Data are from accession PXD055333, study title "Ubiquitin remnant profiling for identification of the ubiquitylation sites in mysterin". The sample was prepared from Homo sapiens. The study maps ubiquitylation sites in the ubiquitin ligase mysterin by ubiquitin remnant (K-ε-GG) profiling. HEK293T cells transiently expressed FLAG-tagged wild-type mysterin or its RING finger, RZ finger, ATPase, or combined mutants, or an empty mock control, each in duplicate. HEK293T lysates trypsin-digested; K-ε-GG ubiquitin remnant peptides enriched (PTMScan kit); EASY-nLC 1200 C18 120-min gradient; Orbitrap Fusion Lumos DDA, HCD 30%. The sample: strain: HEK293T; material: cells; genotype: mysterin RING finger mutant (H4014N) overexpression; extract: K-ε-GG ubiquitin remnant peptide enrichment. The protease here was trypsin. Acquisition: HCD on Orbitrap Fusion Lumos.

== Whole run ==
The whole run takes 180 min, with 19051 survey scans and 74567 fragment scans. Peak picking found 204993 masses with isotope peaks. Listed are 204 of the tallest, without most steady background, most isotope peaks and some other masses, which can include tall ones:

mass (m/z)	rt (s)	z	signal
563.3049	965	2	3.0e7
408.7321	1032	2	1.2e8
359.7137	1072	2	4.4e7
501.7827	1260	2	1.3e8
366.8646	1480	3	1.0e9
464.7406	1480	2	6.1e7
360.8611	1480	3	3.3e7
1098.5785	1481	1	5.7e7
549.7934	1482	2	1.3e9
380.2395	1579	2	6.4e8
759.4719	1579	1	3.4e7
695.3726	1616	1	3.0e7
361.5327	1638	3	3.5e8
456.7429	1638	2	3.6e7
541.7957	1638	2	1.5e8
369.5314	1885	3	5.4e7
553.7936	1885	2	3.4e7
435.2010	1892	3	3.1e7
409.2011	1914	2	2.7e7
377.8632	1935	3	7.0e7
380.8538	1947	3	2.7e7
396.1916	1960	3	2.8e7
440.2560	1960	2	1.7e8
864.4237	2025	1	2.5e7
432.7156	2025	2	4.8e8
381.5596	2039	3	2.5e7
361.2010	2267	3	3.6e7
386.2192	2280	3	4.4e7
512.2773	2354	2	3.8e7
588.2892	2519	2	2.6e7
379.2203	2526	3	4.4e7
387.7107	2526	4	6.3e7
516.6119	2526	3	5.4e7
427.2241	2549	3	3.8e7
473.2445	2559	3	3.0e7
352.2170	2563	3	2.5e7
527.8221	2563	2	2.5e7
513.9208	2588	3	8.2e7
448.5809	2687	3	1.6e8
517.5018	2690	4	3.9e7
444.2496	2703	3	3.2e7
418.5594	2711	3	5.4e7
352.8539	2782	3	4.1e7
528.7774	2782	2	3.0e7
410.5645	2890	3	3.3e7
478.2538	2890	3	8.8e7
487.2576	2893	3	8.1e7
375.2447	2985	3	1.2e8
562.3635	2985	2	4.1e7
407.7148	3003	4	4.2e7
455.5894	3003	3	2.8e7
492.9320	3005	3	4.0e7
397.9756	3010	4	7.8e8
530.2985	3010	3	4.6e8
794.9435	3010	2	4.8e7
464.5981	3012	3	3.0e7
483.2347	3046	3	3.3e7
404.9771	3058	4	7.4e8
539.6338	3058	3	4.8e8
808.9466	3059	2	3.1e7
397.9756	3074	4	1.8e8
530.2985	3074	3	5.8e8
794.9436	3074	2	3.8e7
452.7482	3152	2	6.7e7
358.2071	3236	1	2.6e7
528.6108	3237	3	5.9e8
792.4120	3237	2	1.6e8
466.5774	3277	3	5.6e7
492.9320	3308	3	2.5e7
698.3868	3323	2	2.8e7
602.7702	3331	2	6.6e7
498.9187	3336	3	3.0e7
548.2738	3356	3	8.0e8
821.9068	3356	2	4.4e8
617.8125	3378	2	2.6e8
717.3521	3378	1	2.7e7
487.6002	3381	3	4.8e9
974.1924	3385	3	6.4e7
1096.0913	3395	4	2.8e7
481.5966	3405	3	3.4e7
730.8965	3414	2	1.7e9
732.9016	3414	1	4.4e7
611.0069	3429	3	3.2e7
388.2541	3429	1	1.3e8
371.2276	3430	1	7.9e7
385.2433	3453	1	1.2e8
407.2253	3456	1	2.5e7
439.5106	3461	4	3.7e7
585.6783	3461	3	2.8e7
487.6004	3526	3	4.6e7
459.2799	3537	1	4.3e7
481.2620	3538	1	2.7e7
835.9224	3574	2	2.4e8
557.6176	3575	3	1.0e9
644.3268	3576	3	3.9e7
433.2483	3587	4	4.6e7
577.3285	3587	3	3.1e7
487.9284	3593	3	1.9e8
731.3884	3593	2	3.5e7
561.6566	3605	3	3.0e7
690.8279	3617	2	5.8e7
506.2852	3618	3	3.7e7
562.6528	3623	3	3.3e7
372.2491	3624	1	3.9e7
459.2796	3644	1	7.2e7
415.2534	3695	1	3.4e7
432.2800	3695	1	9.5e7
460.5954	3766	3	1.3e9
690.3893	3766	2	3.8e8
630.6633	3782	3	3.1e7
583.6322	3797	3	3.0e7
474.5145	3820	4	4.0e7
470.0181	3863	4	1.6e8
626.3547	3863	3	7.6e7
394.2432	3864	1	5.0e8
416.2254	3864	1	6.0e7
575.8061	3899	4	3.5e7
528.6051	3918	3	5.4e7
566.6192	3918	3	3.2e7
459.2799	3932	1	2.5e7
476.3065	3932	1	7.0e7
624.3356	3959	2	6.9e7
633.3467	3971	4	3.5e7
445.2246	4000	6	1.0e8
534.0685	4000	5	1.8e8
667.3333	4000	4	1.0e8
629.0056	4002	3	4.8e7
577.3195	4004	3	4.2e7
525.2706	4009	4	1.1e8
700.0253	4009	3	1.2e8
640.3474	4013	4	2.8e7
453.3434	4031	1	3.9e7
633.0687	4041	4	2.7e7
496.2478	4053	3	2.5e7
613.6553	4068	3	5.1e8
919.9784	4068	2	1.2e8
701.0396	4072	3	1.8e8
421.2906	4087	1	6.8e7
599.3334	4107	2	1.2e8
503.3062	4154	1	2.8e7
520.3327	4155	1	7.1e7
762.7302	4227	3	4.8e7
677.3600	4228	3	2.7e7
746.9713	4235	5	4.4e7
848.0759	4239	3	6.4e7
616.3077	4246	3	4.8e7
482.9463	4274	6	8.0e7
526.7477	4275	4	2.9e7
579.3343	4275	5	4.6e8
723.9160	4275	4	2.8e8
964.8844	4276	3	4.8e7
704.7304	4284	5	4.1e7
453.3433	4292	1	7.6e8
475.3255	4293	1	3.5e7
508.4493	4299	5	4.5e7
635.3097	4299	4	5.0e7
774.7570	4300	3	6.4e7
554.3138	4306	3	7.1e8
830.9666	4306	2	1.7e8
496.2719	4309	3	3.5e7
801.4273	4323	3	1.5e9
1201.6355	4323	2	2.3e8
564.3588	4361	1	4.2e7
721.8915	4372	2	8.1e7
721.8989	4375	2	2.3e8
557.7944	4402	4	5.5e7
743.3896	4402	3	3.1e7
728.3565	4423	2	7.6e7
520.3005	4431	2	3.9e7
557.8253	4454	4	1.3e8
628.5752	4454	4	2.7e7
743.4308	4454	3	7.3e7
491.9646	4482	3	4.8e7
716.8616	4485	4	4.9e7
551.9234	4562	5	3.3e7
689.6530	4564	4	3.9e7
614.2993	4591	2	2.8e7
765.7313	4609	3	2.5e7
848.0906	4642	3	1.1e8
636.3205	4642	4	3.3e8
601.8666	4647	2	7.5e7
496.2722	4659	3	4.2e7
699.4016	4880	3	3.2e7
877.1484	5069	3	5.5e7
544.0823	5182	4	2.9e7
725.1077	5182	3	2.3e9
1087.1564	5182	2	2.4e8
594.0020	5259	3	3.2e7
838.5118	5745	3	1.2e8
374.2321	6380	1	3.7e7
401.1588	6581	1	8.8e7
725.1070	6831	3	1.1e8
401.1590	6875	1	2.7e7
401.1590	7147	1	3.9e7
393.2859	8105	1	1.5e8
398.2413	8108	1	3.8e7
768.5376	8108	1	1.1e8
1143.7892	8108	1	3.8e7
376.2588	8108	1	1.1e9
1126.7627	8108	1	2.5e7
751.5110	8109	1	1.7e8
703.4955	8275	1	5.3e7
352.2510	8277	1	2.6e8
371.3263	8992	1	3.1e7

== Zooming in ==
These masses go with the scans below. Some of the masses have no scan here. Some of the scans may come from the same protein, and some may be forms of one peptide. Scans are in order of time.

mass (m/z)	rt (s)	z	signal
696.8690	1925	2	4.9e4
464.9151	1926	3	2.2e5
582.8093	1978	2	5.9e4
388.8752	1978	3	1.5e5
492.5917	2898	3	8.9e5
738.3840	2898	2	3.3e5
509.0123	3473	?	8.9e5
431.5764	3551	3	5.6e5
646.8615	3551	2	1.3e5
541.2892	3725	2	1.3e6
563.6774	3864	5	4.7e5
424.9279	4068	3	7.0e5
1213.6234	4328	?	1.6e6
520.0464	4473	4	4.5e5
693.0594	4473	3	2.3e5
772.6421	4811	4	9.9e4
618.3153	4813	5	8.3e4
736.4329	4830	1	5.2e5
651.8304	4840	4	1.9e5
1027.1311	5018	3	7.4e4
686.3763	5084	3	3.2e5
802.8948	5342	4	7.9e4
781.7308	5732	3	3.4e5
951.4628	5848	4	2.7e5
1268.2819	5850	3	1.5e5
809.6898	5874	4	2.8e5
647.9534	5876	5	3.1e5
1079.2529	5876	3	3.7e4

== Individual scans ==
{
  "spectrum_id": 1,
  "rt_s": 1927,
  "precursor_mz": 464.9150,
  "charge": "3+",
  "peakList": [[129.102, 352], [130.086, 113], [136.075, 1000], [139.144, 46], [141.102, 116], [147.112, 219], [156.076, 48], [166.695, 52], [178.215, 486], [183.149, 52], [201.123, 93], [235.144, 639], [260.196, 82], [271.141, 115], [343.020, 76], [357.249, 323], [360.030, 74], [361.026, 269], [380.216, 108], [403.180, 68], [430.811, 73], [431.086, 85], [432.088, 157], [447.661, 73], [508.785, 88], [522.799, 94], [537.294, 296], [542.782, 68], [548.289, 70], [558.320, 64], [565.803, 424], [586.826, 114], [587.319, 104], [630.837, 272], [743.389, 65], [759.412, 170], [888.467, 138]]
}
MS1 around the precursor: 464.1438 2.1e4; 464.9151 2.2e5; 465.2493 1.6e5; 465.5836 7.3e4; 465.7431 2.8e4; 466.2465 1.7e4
Possible identities:
1. YVK[GG]ENC[Carbamidomethyl]KPLK [0.95]
Protein: Dual specificity protein kinase CLK3 (CLK3, P49761)
Ions assigned: y_1-H2O 129.102, y_1-NH3 130.086, Imm-Y 136.075, y_1 147.112, a_2 235.144, y_2 260.196, y_3 357.249, y_6^2 380.216, y_8^2 565.803, y_6 759.412, y_7 888.467

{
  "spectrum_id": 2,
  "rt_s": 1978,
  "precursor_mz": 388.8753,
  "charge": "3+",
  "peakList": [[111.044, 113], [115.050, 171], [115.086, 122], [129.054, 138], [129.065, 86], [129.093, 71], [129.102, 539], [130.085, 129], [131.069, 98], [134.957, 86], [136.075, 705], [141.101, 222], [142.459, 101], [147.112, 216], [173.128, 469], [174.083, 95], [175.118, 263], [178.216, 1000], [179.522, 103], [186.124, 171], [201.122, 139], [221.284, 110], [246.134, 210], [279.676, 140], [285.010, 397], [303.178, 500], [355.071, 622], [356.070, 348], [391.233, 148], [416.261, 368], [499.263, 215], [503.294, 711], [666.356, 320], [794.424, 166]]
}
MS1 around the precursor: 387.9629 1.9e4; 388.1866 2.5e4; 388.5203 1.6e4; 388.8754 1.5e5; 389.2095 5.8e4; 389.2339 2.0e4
Possible identities:
1. K[GG]QQYSIQR [0.99]
Protein: Ubiquitin-protein ligase E3C (UBE3C, Q15386)
Ions assigned: Imm-Y 136.075, y_1 175.118, y_2 303.178, y_3 416.261, b_3 499.263, y_4 503.294, y_5 666.356, y_6 794.424

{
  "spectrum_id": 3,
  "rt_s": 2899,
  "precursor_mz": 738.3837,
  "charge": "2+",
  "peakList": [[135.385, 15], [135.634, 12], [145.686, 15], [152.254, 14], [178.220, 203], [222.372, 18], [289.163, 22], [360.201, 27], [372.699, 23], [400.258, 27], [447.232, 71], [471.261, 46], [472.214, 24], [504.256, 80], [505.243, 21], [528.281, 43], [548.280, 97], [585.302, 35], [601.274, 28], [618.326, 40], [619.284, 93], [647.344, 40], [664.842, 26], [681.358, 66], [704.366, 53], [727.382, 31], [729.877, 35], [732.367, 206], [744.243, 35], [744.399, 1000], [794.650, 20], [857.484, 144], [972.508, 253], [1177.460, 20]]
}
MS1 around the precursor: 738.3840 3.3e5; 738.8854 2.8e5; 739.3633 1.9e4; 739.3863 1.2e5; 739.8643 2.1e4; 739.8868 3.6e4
Possible identities:
1. FGGK[GG]DIPVTSANR [0.99]
Protein: Ubiquitin-protein ligase E3C (UBE3C, Q15386)
Ions assigned: y_2 289.163, y_3 360.201, y_7^2 372.699, y_4 447.232, internal GGK[GG]D 472.214, b_4 504.256, internal GK[GG]DI 528.281, y_5 548.280, b_11-H2O^2 585.302, b_5-H2O 601.274, b_5 619.284, y_6 647.344, y_12^2 664.842, y_7-NH3 727.382, prec-NH3^2 729.877, b_6 732.367, y_7 744.399, y_8 857.484, y_9 972.508

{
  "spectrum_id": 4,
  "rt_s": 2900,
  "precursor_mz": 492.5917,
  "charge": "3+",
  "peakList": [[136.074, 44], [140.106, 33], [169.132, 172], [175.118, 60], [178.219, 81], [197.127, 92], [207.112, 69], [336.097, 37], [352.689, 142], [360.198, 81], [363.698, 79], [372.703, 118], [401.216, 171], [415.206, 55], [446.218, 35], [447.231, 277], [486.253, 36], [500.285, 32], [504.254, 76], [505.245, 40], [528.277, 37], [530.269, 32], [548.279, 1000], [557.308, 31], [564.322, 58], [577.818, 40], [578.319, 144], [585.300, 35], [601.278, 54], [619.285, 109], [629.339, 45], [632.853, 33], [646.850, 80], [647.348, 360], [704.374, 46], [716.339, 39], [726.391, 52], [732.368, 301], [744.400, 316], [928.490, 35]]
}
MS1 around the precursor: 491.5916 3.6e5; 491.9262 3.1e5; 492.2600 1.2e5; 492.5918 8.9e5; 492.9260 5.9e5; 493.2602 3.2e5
The same neutral mass as scan 3, at another charge and at about the same time. The peaks in common include scan 3's b_5, b_6, y_3, y_4, y_5, y_6, y_7 and y_7^2.
Possible identities:
1. FGGK[GG]DIPVTSANR [0.99]
Protein: Ubiquitin-protein ligase E3C (UBE3C, Q15386)
Ions assigned: internal PV-CO 169.132, y_1 175.118, internal PV 197.127, y_3 360.198, y_7-H2O^2 363.698, y_7^2 372.703, y_4 447.231, b_4 504.254, internal GK[GG]DI 528.277, y_5-H2O 530.269, y_5 548.279, b_11-H2O^2 585.300, b_5-H2O 601.278, b_5 619.285, y_6-H2O 629.339, y_6 647.348, a_6 704.374, y_7-H2O 726.391, b_6 732.368, y_7 744.400, b_8 928.490

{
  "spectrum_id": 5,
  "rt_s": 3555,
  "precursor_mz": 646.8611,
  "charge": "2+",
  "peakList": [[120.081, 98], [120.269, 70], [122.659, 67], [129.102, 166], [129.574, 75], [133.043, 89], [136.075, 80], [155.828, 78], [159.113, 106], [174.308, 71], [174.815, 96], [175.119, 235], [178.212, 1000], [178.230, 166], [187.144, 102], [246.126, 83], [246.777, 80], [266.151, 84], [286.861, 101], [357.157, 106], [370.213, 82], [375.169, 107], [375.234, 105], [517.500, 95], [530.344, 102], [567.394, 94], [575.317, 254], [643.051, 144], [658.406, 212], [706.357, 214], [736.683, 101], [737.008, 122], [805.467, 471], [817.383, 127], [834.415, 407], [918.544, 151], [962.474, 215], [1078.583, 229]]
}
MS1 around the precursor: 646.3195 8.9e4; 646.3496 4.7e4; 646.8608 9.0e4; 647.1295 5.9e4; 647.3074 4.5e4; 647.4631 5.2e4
Possible identities:
1. LTC[Carbamidomethyl]LFQIK[GG]R [0.99]
Protein: Ubiquitin-protein ligase E3C (UBE3C, Q15386)
Ions assigned: Imm-F 120.081, Imm-C(cam) 133.043, y_1 175.119, a_2 187.144, b_3-H2O 357.157, b_3 375.169, y_3 530.344, y_4 658.406, y_5 805.467, y_6 918.544, y_7 1078.583
Probably mixed in: ESLQQMAEVTR (2+, m/z 646.32): y_3 375.234, y_5 575.317, y_6 706.357, y_7 834.415, y_8 962.474

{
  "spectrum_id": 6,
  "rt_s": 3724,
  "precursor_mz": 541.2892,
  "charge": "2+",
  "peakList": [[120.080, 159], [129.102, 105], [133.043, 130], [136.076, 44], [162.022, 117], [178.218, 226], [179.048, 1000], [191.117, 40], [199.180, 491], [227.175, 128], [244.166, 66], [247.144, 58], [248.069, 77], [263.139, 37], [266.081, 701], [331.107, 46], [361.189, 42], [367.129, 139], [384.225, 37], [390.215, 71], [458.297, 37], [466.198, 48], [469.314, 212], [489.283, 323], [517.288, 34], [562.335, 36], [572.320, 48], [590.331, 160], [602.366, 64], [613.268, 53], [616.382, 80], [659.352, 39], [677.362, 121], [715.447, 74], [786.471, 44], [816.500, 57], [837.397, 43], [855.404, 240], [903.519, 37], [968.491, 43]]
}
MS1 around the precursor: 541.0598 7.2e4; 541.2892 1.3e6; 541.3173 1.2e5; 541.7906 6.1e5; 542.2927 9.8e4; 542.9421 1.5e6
Possible identities:
1. LLK[GG]FVTSC[Carbamidomethyl] [0.99]
Protein: Ubiquitin-protein ligase E3C (UBE3C, Q15386)
Ions assigned: Imm-F 120.080, Imm-C(cam) 133.043, y_1 179.048, a_2 199.180, b_2 227.175, internal FV 247.144, y_2-H2O 248.069, y_2 266.081, y_3 367.129, internal K[GG]F 390.215, y_4 466.198, b_3 469.314, internal K[GG]FV 489.283, internal K[GG]FVT 590.331, internal LK[GG]FV 602.366, y_5 613.268, b_4 616.382, b_5 715.447, b_6 816.500, y_6-H2O 837.397, y_6 855.404, y_7 968.491

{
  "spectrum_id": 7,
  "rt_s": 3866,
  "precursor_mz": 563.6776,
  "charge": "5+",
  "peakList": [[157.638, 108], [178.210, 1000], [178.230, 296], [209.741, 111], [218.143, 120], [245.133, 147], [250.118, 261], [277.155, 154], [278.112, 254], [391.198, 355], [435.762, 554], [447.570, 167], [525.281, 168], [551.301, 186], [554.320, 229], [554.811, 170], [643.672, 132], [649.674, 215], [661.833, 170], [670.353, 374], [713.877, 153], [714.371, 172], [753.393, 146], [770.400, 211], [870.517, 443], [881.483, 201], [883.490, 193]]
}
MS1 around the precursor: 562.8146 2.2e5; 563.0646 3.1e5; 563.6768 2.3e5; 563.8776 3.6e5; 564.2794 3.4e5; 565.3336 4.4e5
Possible identities:
1. NYIYEDAYDKLSPENEPDLK[GG]KR [0.45]
2. NYIYEDAYDKLSPENEPDLKK[GG]R [0.40]
Too few site-determining ions to place the modification firmly.
Protein: Ubiquitin-protein ligase E3C (UBE3C, Q15386)
Ions assigned, taking the likeliest candidate: a_2 250.118, internal YI 277.155, b_2 278.112, b_3 391.198, y_6^2 435.762, y_10-NH3^2 661.833, y_10^2 670.353, y_6 870.517

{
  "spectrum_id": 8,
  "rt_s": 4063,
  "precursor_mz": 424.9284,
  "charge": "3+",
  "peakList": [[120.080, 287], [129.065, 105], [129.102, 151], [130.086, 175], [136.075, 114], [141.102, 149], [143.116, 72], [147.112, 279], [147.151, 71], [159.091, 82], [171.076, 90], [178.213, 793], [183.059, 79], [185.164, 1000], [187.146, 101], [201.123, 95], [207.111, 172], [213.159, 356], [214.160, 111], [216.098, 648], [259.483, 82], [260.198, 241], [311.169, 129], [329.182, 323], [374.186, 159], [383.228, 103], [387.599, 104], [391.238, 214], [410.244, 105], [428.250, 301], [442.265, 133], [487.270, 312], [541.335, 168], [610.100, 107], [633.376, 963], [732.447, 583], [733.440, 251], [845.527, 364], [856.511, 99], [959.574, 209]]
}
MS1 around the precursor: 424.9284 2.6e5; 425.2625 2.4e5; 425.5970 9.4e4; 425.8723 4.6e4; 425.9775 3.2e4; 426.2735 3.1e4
Possible identities:
1. VITNLVK[GG]MLK [0.99]
Protein: Ubiquitin-protein ligase E3C (UBE3C, Q15386)
Ions assigned: y_1-H2O 129.102, y_1-NH3 130.086, y_1 147.112, a_2 185.164, b_2 213.159, internal TN 216.098, y_2 260.198, internal ITN-H2O 311.169, internal ITN 329.182, internal K[GG]M 374.186, y_3 391.238, b_4-H2O 410.244, b_4 428.250, internal ITNL 442.265, internal K[GG]ML 487.270, b_5 541.335, y_4 633.376, y_5 732.447, y_6 845.527, y_7 959.574

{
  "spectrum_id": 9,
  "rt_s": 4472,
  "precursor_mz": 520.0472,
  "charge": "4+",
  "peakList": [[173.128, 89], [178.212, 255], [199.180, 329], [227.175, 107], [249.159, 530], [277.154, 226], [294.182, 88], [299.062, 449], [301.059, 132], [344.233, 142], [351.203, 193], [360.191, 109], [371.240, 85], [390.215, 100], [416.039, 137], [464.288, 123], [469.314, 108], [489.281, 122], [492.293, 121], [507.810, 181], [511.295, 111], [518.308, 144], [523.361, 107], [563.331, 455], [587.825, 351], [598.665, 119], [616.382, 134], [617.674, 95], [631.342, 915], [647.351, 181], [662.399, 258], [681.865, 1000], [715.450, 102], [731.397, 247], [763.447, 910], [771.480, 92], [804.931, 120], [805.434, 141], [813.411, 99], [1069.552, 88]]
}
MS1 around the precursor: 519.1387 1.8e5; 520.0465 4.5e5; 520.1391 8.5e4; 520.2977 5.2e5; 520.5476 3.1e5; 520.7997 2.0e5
Compared with scan 6, this peptide measures about 995.60 Da heavier. The peaks in common include scan 6's b_2, b_3, b_4 and b_5.
Possible identities:
1. LLK[GG]FVTSC[Carbamidomethyl]SRPPLLGFK [0.99]
Protein: Ubiquitin-protein ligase E3C (UBE3C, Q15386)
Ions assigned: a_2 199.180, b_2 227.175, y_2-NH3 277.154, y_2 294.182, y_3 351.203, internal K[GG]F 390.215, y_4 464.288, b_3 469.314, internal K[GG]FV 489.281, y_9^2 507.810, y_10^2 587.825, b_4 616.382, y_15^3 617.674, y_11^2 631.342, y_12^2 681.865, b_5 715.450, y_13^2 731.397, y_7 771.480, y_14^2 804.931, y_14^2 isotope 805.434
Probably mixed in: YLTVAAVFR (2+, m/z 520.30): y_4 492.293, y_5 563.331, y_6 662.399, y_7 763.447

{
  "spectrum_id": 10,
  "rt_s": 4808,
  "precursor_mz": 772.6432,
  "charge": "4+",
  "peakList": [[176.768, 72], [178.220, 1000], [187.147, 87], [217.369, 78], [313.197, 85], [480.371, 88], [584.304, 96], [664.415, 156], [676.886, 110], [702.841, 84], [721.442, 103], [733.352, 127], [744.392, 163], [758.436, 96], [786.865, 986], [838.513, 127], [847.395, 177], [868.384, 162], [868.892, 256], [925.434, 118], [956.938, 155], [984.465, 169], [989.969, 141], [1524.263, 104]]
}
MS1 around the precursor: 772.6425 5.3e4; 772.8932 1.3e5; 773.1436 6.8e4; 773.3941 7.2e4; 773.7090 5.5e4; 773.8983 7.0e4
Possible identities:
1. SRPPLLGFK[GG]ELYPAFC[Carbamidomethyl]IHNGGSDLER [0.90]
Protein: Ubiquitin-protein ligase E3C (UBE3C, Q15386)
Ions assigned: a_3 313.197, b_6 664.415, b_11^2 676.886, b_7 721.442, y_7 733.352, y_14^2 786.865, y_8 847.395, y_15^2 868.384, y_15^2 isotope 868.892, y_9 984.465

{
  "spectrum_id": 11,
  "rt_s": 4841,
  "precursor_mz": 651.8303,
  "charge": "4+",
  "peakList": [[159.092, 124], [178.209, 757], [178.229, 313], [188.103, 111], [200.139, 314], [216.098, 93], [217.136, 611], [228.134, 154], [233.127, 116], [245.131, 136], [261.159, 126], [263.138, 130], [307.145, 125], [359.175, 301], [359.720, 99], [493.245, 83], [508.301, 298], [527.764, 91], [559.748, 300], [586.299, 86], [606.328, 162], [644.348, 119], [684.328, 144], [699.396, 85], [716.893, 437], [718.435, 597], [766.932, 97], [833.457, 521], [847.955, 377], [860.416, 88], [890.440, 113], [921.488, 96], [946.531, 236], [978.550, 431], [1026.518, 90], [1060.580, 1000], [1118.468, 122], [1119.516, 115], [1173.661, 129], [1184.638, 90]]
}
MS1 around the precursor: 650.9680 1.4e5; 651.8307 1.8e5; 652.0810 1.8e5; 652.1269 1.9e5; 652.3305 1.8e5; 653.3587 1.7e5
Possible identities:
1. NTFEFLK[GG]ENNFQPYPLPHVR [0.60]
Protein: Dual specificity protein kinase CLK3 (CLK3, P49761), if the peptide is right
Ions assigned: a_2 188.103, b_2 216.098, y_6^2 359.720, y_4 508.301, y_6 718.435, y_8 978.550

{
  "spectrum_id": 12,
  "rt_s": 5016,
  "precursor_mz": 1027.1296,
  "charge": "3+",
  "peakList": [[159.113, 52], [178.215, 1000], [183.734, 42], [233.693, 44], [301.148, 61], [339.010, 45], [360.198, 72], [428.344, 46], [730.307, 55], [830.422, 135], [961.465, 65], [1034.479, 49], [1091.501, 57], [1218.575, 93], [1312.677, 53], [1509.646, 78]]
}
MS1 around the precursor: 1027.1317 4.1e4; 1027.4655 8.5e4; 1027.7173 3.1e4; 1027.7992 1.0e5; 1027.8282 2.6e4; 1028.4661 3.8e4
Possible identities:
1. SVNLDQWTQEQIQC[Carbamidomethyl]MQEMGNGK[GG]ANR [0.90]
Protein: Stromal membrane-associated protein 2 (SMAP2, Q8WU79)
Ions assigned: a_2 159.113, b_3 301.148, y_3 360.198, y_7 830.422, y_8 961.465, y_10 1218.575, y_12 1509.646

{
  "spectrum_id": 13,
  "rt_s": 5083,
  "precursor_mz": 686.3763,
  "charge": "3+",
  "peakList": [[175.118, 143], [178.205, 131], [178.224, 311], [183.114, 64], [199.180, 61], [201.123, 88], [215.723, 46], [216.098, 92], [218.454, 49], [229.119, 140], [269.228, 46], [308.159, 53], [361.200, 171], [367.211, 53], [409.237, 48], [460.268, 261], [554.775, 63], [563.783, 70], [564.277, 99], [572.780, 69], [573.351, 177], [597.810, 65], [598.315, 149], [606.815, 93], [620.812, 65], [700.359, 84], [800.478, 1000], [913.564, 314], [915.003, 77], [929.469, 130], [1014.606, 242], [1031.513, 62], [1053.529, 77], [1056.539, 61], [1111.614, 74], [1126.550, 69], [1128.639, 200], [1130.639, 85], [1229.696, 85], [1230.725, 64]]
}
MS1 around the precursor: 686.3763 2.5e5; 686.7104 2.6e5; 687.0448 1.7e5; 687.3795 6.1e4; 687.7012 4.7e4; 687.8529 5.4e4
Possible identities:
1. LDTK[GG]QQTNTLLNLVWR [0.99]
Protein: Ubiquitin-protein ligase E3C (UBE3C, Q15386)
Ions assigned: y_1 175.118, a_2 201.123, internal TN 216.098, b_2 229.119, y_2 361.200, y_3 460.268, b_9-H2O^2 563.783, b_9-NH3^2 564.277, b_9^2 572.780, y_4 573.351, b_10-NH3^2 620.812, b_5 700.359, y_6 800.478, y_7 913.564, y_14^2 915.003, b_7 929.469, y_8 1014.606, y_9-NH3 1111.614, b_9-H2O 1126.550, y_9 1128.639, y_10 1229.696

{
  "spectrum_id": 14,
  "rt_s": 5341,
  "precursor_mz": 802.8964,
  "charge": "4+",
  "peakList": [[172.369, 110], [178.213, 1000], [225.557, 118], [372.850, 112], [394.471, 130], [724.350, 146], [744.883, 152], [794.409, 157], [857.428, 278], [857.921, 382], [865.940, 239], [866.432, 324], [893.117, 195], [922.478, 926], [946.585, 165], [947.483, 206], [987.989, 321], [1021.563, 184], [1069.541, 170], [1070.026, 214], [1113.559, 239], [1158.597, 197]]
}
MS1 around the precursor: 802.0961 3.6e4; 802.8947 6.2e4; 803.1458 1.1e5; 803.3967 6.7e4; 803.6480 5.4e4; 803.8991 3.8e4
Possible identities:
1. ENC[Carbamidomethyl]KPLK[GG]SYMLQDSLEHVQLFDLMR [0.55]
2. ENC[Carbamidomethyl]K[GG]PLKSYMLQDSLEHVQLFDLMR [0.35]
Too few site-determining ions to place the modification firmly.
Protein: Dual specificity protein kinase CLK3 (CLK3, P49761)
Ions assigned, taking the likeliest candidate: b_6-H2O 724.350, y_6 794.409, y_14-NH3^2 857.428, y_14^2 865.940, y_21^3 893.117, y_7 922.478, y_16^2 987.989, y_8 1021.563, y_17^2 1069.541, y_9 1158.597

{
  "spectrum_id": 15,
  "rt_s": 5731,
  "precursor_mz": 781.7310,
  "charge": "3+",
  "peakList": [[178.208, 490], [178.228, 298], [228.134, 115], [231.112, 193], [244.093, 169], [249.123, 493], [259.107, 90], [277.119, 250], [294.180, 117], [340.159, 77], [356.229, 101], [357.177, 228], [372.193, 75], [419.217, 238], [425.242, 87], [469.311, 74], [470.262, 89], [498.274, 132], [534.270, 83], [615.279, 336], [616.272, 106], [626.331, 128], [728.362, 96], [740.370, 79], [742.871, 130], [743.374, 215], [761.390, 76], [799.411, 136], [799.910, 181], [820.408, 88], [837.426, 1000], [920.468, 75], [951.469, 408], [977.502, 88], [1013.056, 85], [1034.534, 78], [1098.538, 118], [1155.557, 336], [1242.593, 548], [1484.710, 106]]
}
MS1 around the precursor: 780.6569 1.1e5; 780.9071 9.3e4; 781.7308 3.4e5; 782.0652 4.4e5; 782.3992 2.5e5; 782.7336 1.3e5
Possible identities:
1. EFLNELLK[GG]SGFNPNQGFFK [0.99]
Protein: Ubiquitin-protein ligase E3C (UBE3C, Q15386)
Ions assigned: internal LN 228.134, internal NE 244.093, a_2 249.123, b_2-H2O 259.107, b_2 277.119, y_2 294.180, internal LK[GG] 356.229, internal LNE 357.177, b_3-H2O 372.193, y_7^2 419.217, internal LLK[GG] 469.311, internal LNEL 470.262, y_4 498.274, internal K[GG]SGF 534.270, b_5-H2O 615.279, y_5 626.331, b_6-H2O 728.362, y_6 740.370, y_12^2 742.871, y_12^2 isotope 743.374, y_13^2 799.411, y_13^2 isotope 799.910, y_7-NH3 820.408, y_7 837.426, y_15^2 920.468, y_8 951.469, y_16^2 977.502, y_9 1098.538, y_10 1155.557, y_11 1242.593

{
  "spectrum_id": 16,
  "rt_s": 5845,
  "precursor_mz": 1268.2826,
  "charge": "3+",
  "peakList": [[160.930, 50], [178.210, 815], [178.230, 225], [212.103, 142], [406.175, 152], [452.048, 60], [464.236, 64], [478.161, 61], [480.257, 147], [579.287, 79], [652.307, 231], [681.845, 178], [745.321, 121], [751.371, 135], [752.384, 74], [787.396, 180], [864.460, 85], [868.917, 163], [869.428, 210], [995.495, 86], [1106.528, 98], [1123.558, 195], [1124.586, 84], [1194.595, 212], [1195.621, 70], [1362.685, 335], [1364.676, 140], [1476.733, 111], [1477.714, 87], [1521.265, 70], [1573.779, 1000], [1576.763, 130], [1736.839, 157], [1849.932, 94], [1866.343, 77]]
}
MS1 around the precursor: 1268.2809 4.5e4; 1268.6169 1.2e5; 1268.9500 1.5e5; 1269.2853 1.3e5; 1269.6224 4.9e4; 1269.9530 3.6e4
Possible identities:
1. SGFNPNQGFFK[GG]TTNEGLLYPNPAAQMLVGDSFAR [0.90]
Protein: Ubiquitin-protein ligase E3C (UBE3C, Q15386)
Ions assigned: internal NP 212.103, b_4 406.175, y_4 480.257, internal PNPAAQ 579.287, y_6 652.307, y_13^2 681.845, b_7 745.321, y_7 751.371, y_15^2 787.396, y_8 864.460, y_16^2 868.917, y_9 995.495, y_10-NH3 1106.528, y_10 1123.558, y_11 1194.595, y_13 1362.685, y_14 1476.733, y_27-NH3^2 1521.265, y_15 1573.779, y_16 1736.839, y_17 1849.932

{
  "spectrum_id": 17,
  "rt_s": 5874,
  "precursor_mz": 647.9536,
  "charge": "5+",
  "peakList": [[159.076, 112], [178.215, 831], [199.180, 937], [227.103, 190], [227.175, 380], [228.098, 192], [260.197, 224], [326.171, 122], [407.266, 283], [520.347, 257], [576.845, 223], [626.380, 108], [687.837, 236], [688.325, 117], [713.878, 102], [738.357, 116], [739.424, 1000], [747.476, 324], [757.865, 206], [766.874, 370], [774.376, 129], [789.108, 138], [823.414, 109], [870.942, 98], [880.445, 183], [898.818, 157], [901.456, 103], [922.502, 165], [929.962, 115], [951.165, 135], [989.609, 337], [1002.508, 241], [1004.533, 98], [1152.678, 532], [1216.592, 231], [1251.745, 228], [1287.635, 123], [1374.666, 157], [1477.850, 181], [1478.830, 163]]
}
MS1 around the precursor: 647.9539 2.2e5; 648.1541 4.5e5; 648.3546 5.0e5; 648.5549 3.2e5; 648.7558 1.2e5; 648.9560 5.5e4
Possible identities:
1. LLGTSADVDIHHLASLDPEVYK[GG]NLLFLK [0.90]
Protein: Ubiquitin-protein ligase E3C (UBE3C, Q15386)
Ions assigned: internal GT 159.076, a_2 199.180, internal PE 227.103, b_2 227.175, y_2 260.197, internal LDP 326.171, y_3 407.266, y_4 520.347, y_8^2 576.845, y_9^2 626.380, y_11^2 739.424, y_6 747.476, b_17-H2O^2 870.942, y_24^3 951.165, y_7 989.609, y_8 1152.678, y_9 1251.745, y_11 1477.850

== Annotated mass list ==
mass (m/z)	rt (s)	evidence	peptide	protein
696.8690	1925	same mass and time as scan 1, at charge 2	YVK[GG]ENC[Carbamidomethyl]KPLK	CLK3
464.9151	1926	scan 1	YVK[GG]ENC[Carbamidomethyl]KPLK	CLK3
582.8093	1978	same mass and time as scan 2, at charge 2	K[GG]QQYSIQR	UBE3C
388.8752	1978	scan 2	K[GG]QQYSIQR	UBE3C
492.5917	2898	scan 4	FGGK[GG]DIPVTSANR	UBE3C
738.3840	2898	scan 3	FGGK[GG]DIPVTSANR	UBE3C
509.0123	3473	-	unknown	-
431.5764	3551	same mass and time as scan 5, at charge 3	LTC[Carbamidomethyl]LFQIK[GG]R	UBE3C
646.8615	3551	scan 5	LTC[Carbamidomethyl]LFQIK[GG]R	UBE3C
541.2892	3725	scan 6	LLK[GG]FVTSC[Carbamidomethyl]	UBE3C
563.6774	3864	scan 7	NYIYEDAYDKLSPENEPDLK[GG]KR (site uncertain)	UBE3C
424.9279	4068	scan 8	VITNLVK[GG]MLK	UBE3C
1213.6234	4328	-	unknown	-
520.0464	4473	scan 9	LLK[GG]FVTSC[Carbamidomethyl]SRPPLLGFK	UBE3C
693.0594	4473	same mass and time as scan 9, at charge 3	LLK[GG]FVTSC[Carbamidomethyl]SRPPLLGFK	UBE3C
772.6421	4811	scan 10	SRPPLLGFK[GG]ELYPAFC[Carbamidomethyl]IHNGGSDLER	UBE3C
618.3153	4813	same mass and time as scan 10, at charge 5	SRPPLLGFK[GG]ELYPAFC[Carbamidomethyl]IHNGGSDLER	UBE3C
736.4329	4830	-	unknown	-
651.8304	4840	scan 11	NTFEFLK[GG]ENNFQPYPLPHVR (uncertain)	CLK3, if the peptide is right
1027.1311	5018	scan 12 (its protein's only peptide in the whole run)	SVNLDQWTQEQIQC[Carbamidomethyl]MQEMGNGK[GG]ANR	SMAP2 (rests on one peptide)
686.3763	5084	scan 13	LDTK[GG]QQTNTLLNLVWR	UBE3C
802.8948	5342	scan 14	ENC[Carbamidomethyl]KPLK[GG]SYMLQDSLEHVQLFDLMR (site uncertain)	CLK3
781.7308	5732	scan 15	EFLNELLK[GG]SGFNPNQGFFK	UBE3C
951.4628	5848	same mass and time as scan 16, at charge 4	SGFNPNQGFFK[GG]TTNEGLLYPNPAAQMLVGDSFAR	UBE3C
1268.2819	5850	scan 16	SGFNPNQGFFK[GG]TTNEGLLYPNPAAQMLVGDSFAR	UBE3C
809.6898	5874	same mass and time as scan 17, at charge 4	LLGTSADVDIHHLASLDPEVYK[GG]NLLFLK	UBE3C
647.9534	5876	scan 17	LLGTSADVDIHHLASLDPEVYK[GG]NLLFLK	UBE3C
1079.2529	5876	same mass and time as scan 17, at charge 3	LLGTSADVDIHHLASLDPEVYK[GG]NLLFLK	UBE3C

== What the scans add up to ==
- Scans 1 and 14: 2 peptides of Dual specificity protein kinase CLK3 (CLK3, P49761). These scans cover residues 423-450 of its 490 residues. Scan 11 may belong here too.
- Scans 2, 3, 4, 5, 6, 7, 8, 9, 10, 13, 15, 16 and 17: 12 peptides of Ubiquitin-protein ligase E3C (UBE3C, Q15386). These scans cover residues 63-70, 138-146, 399-414, 604-613, 730-751, 775-816, 847-874, 904-916 and 1011-1044 of its 1083 residues.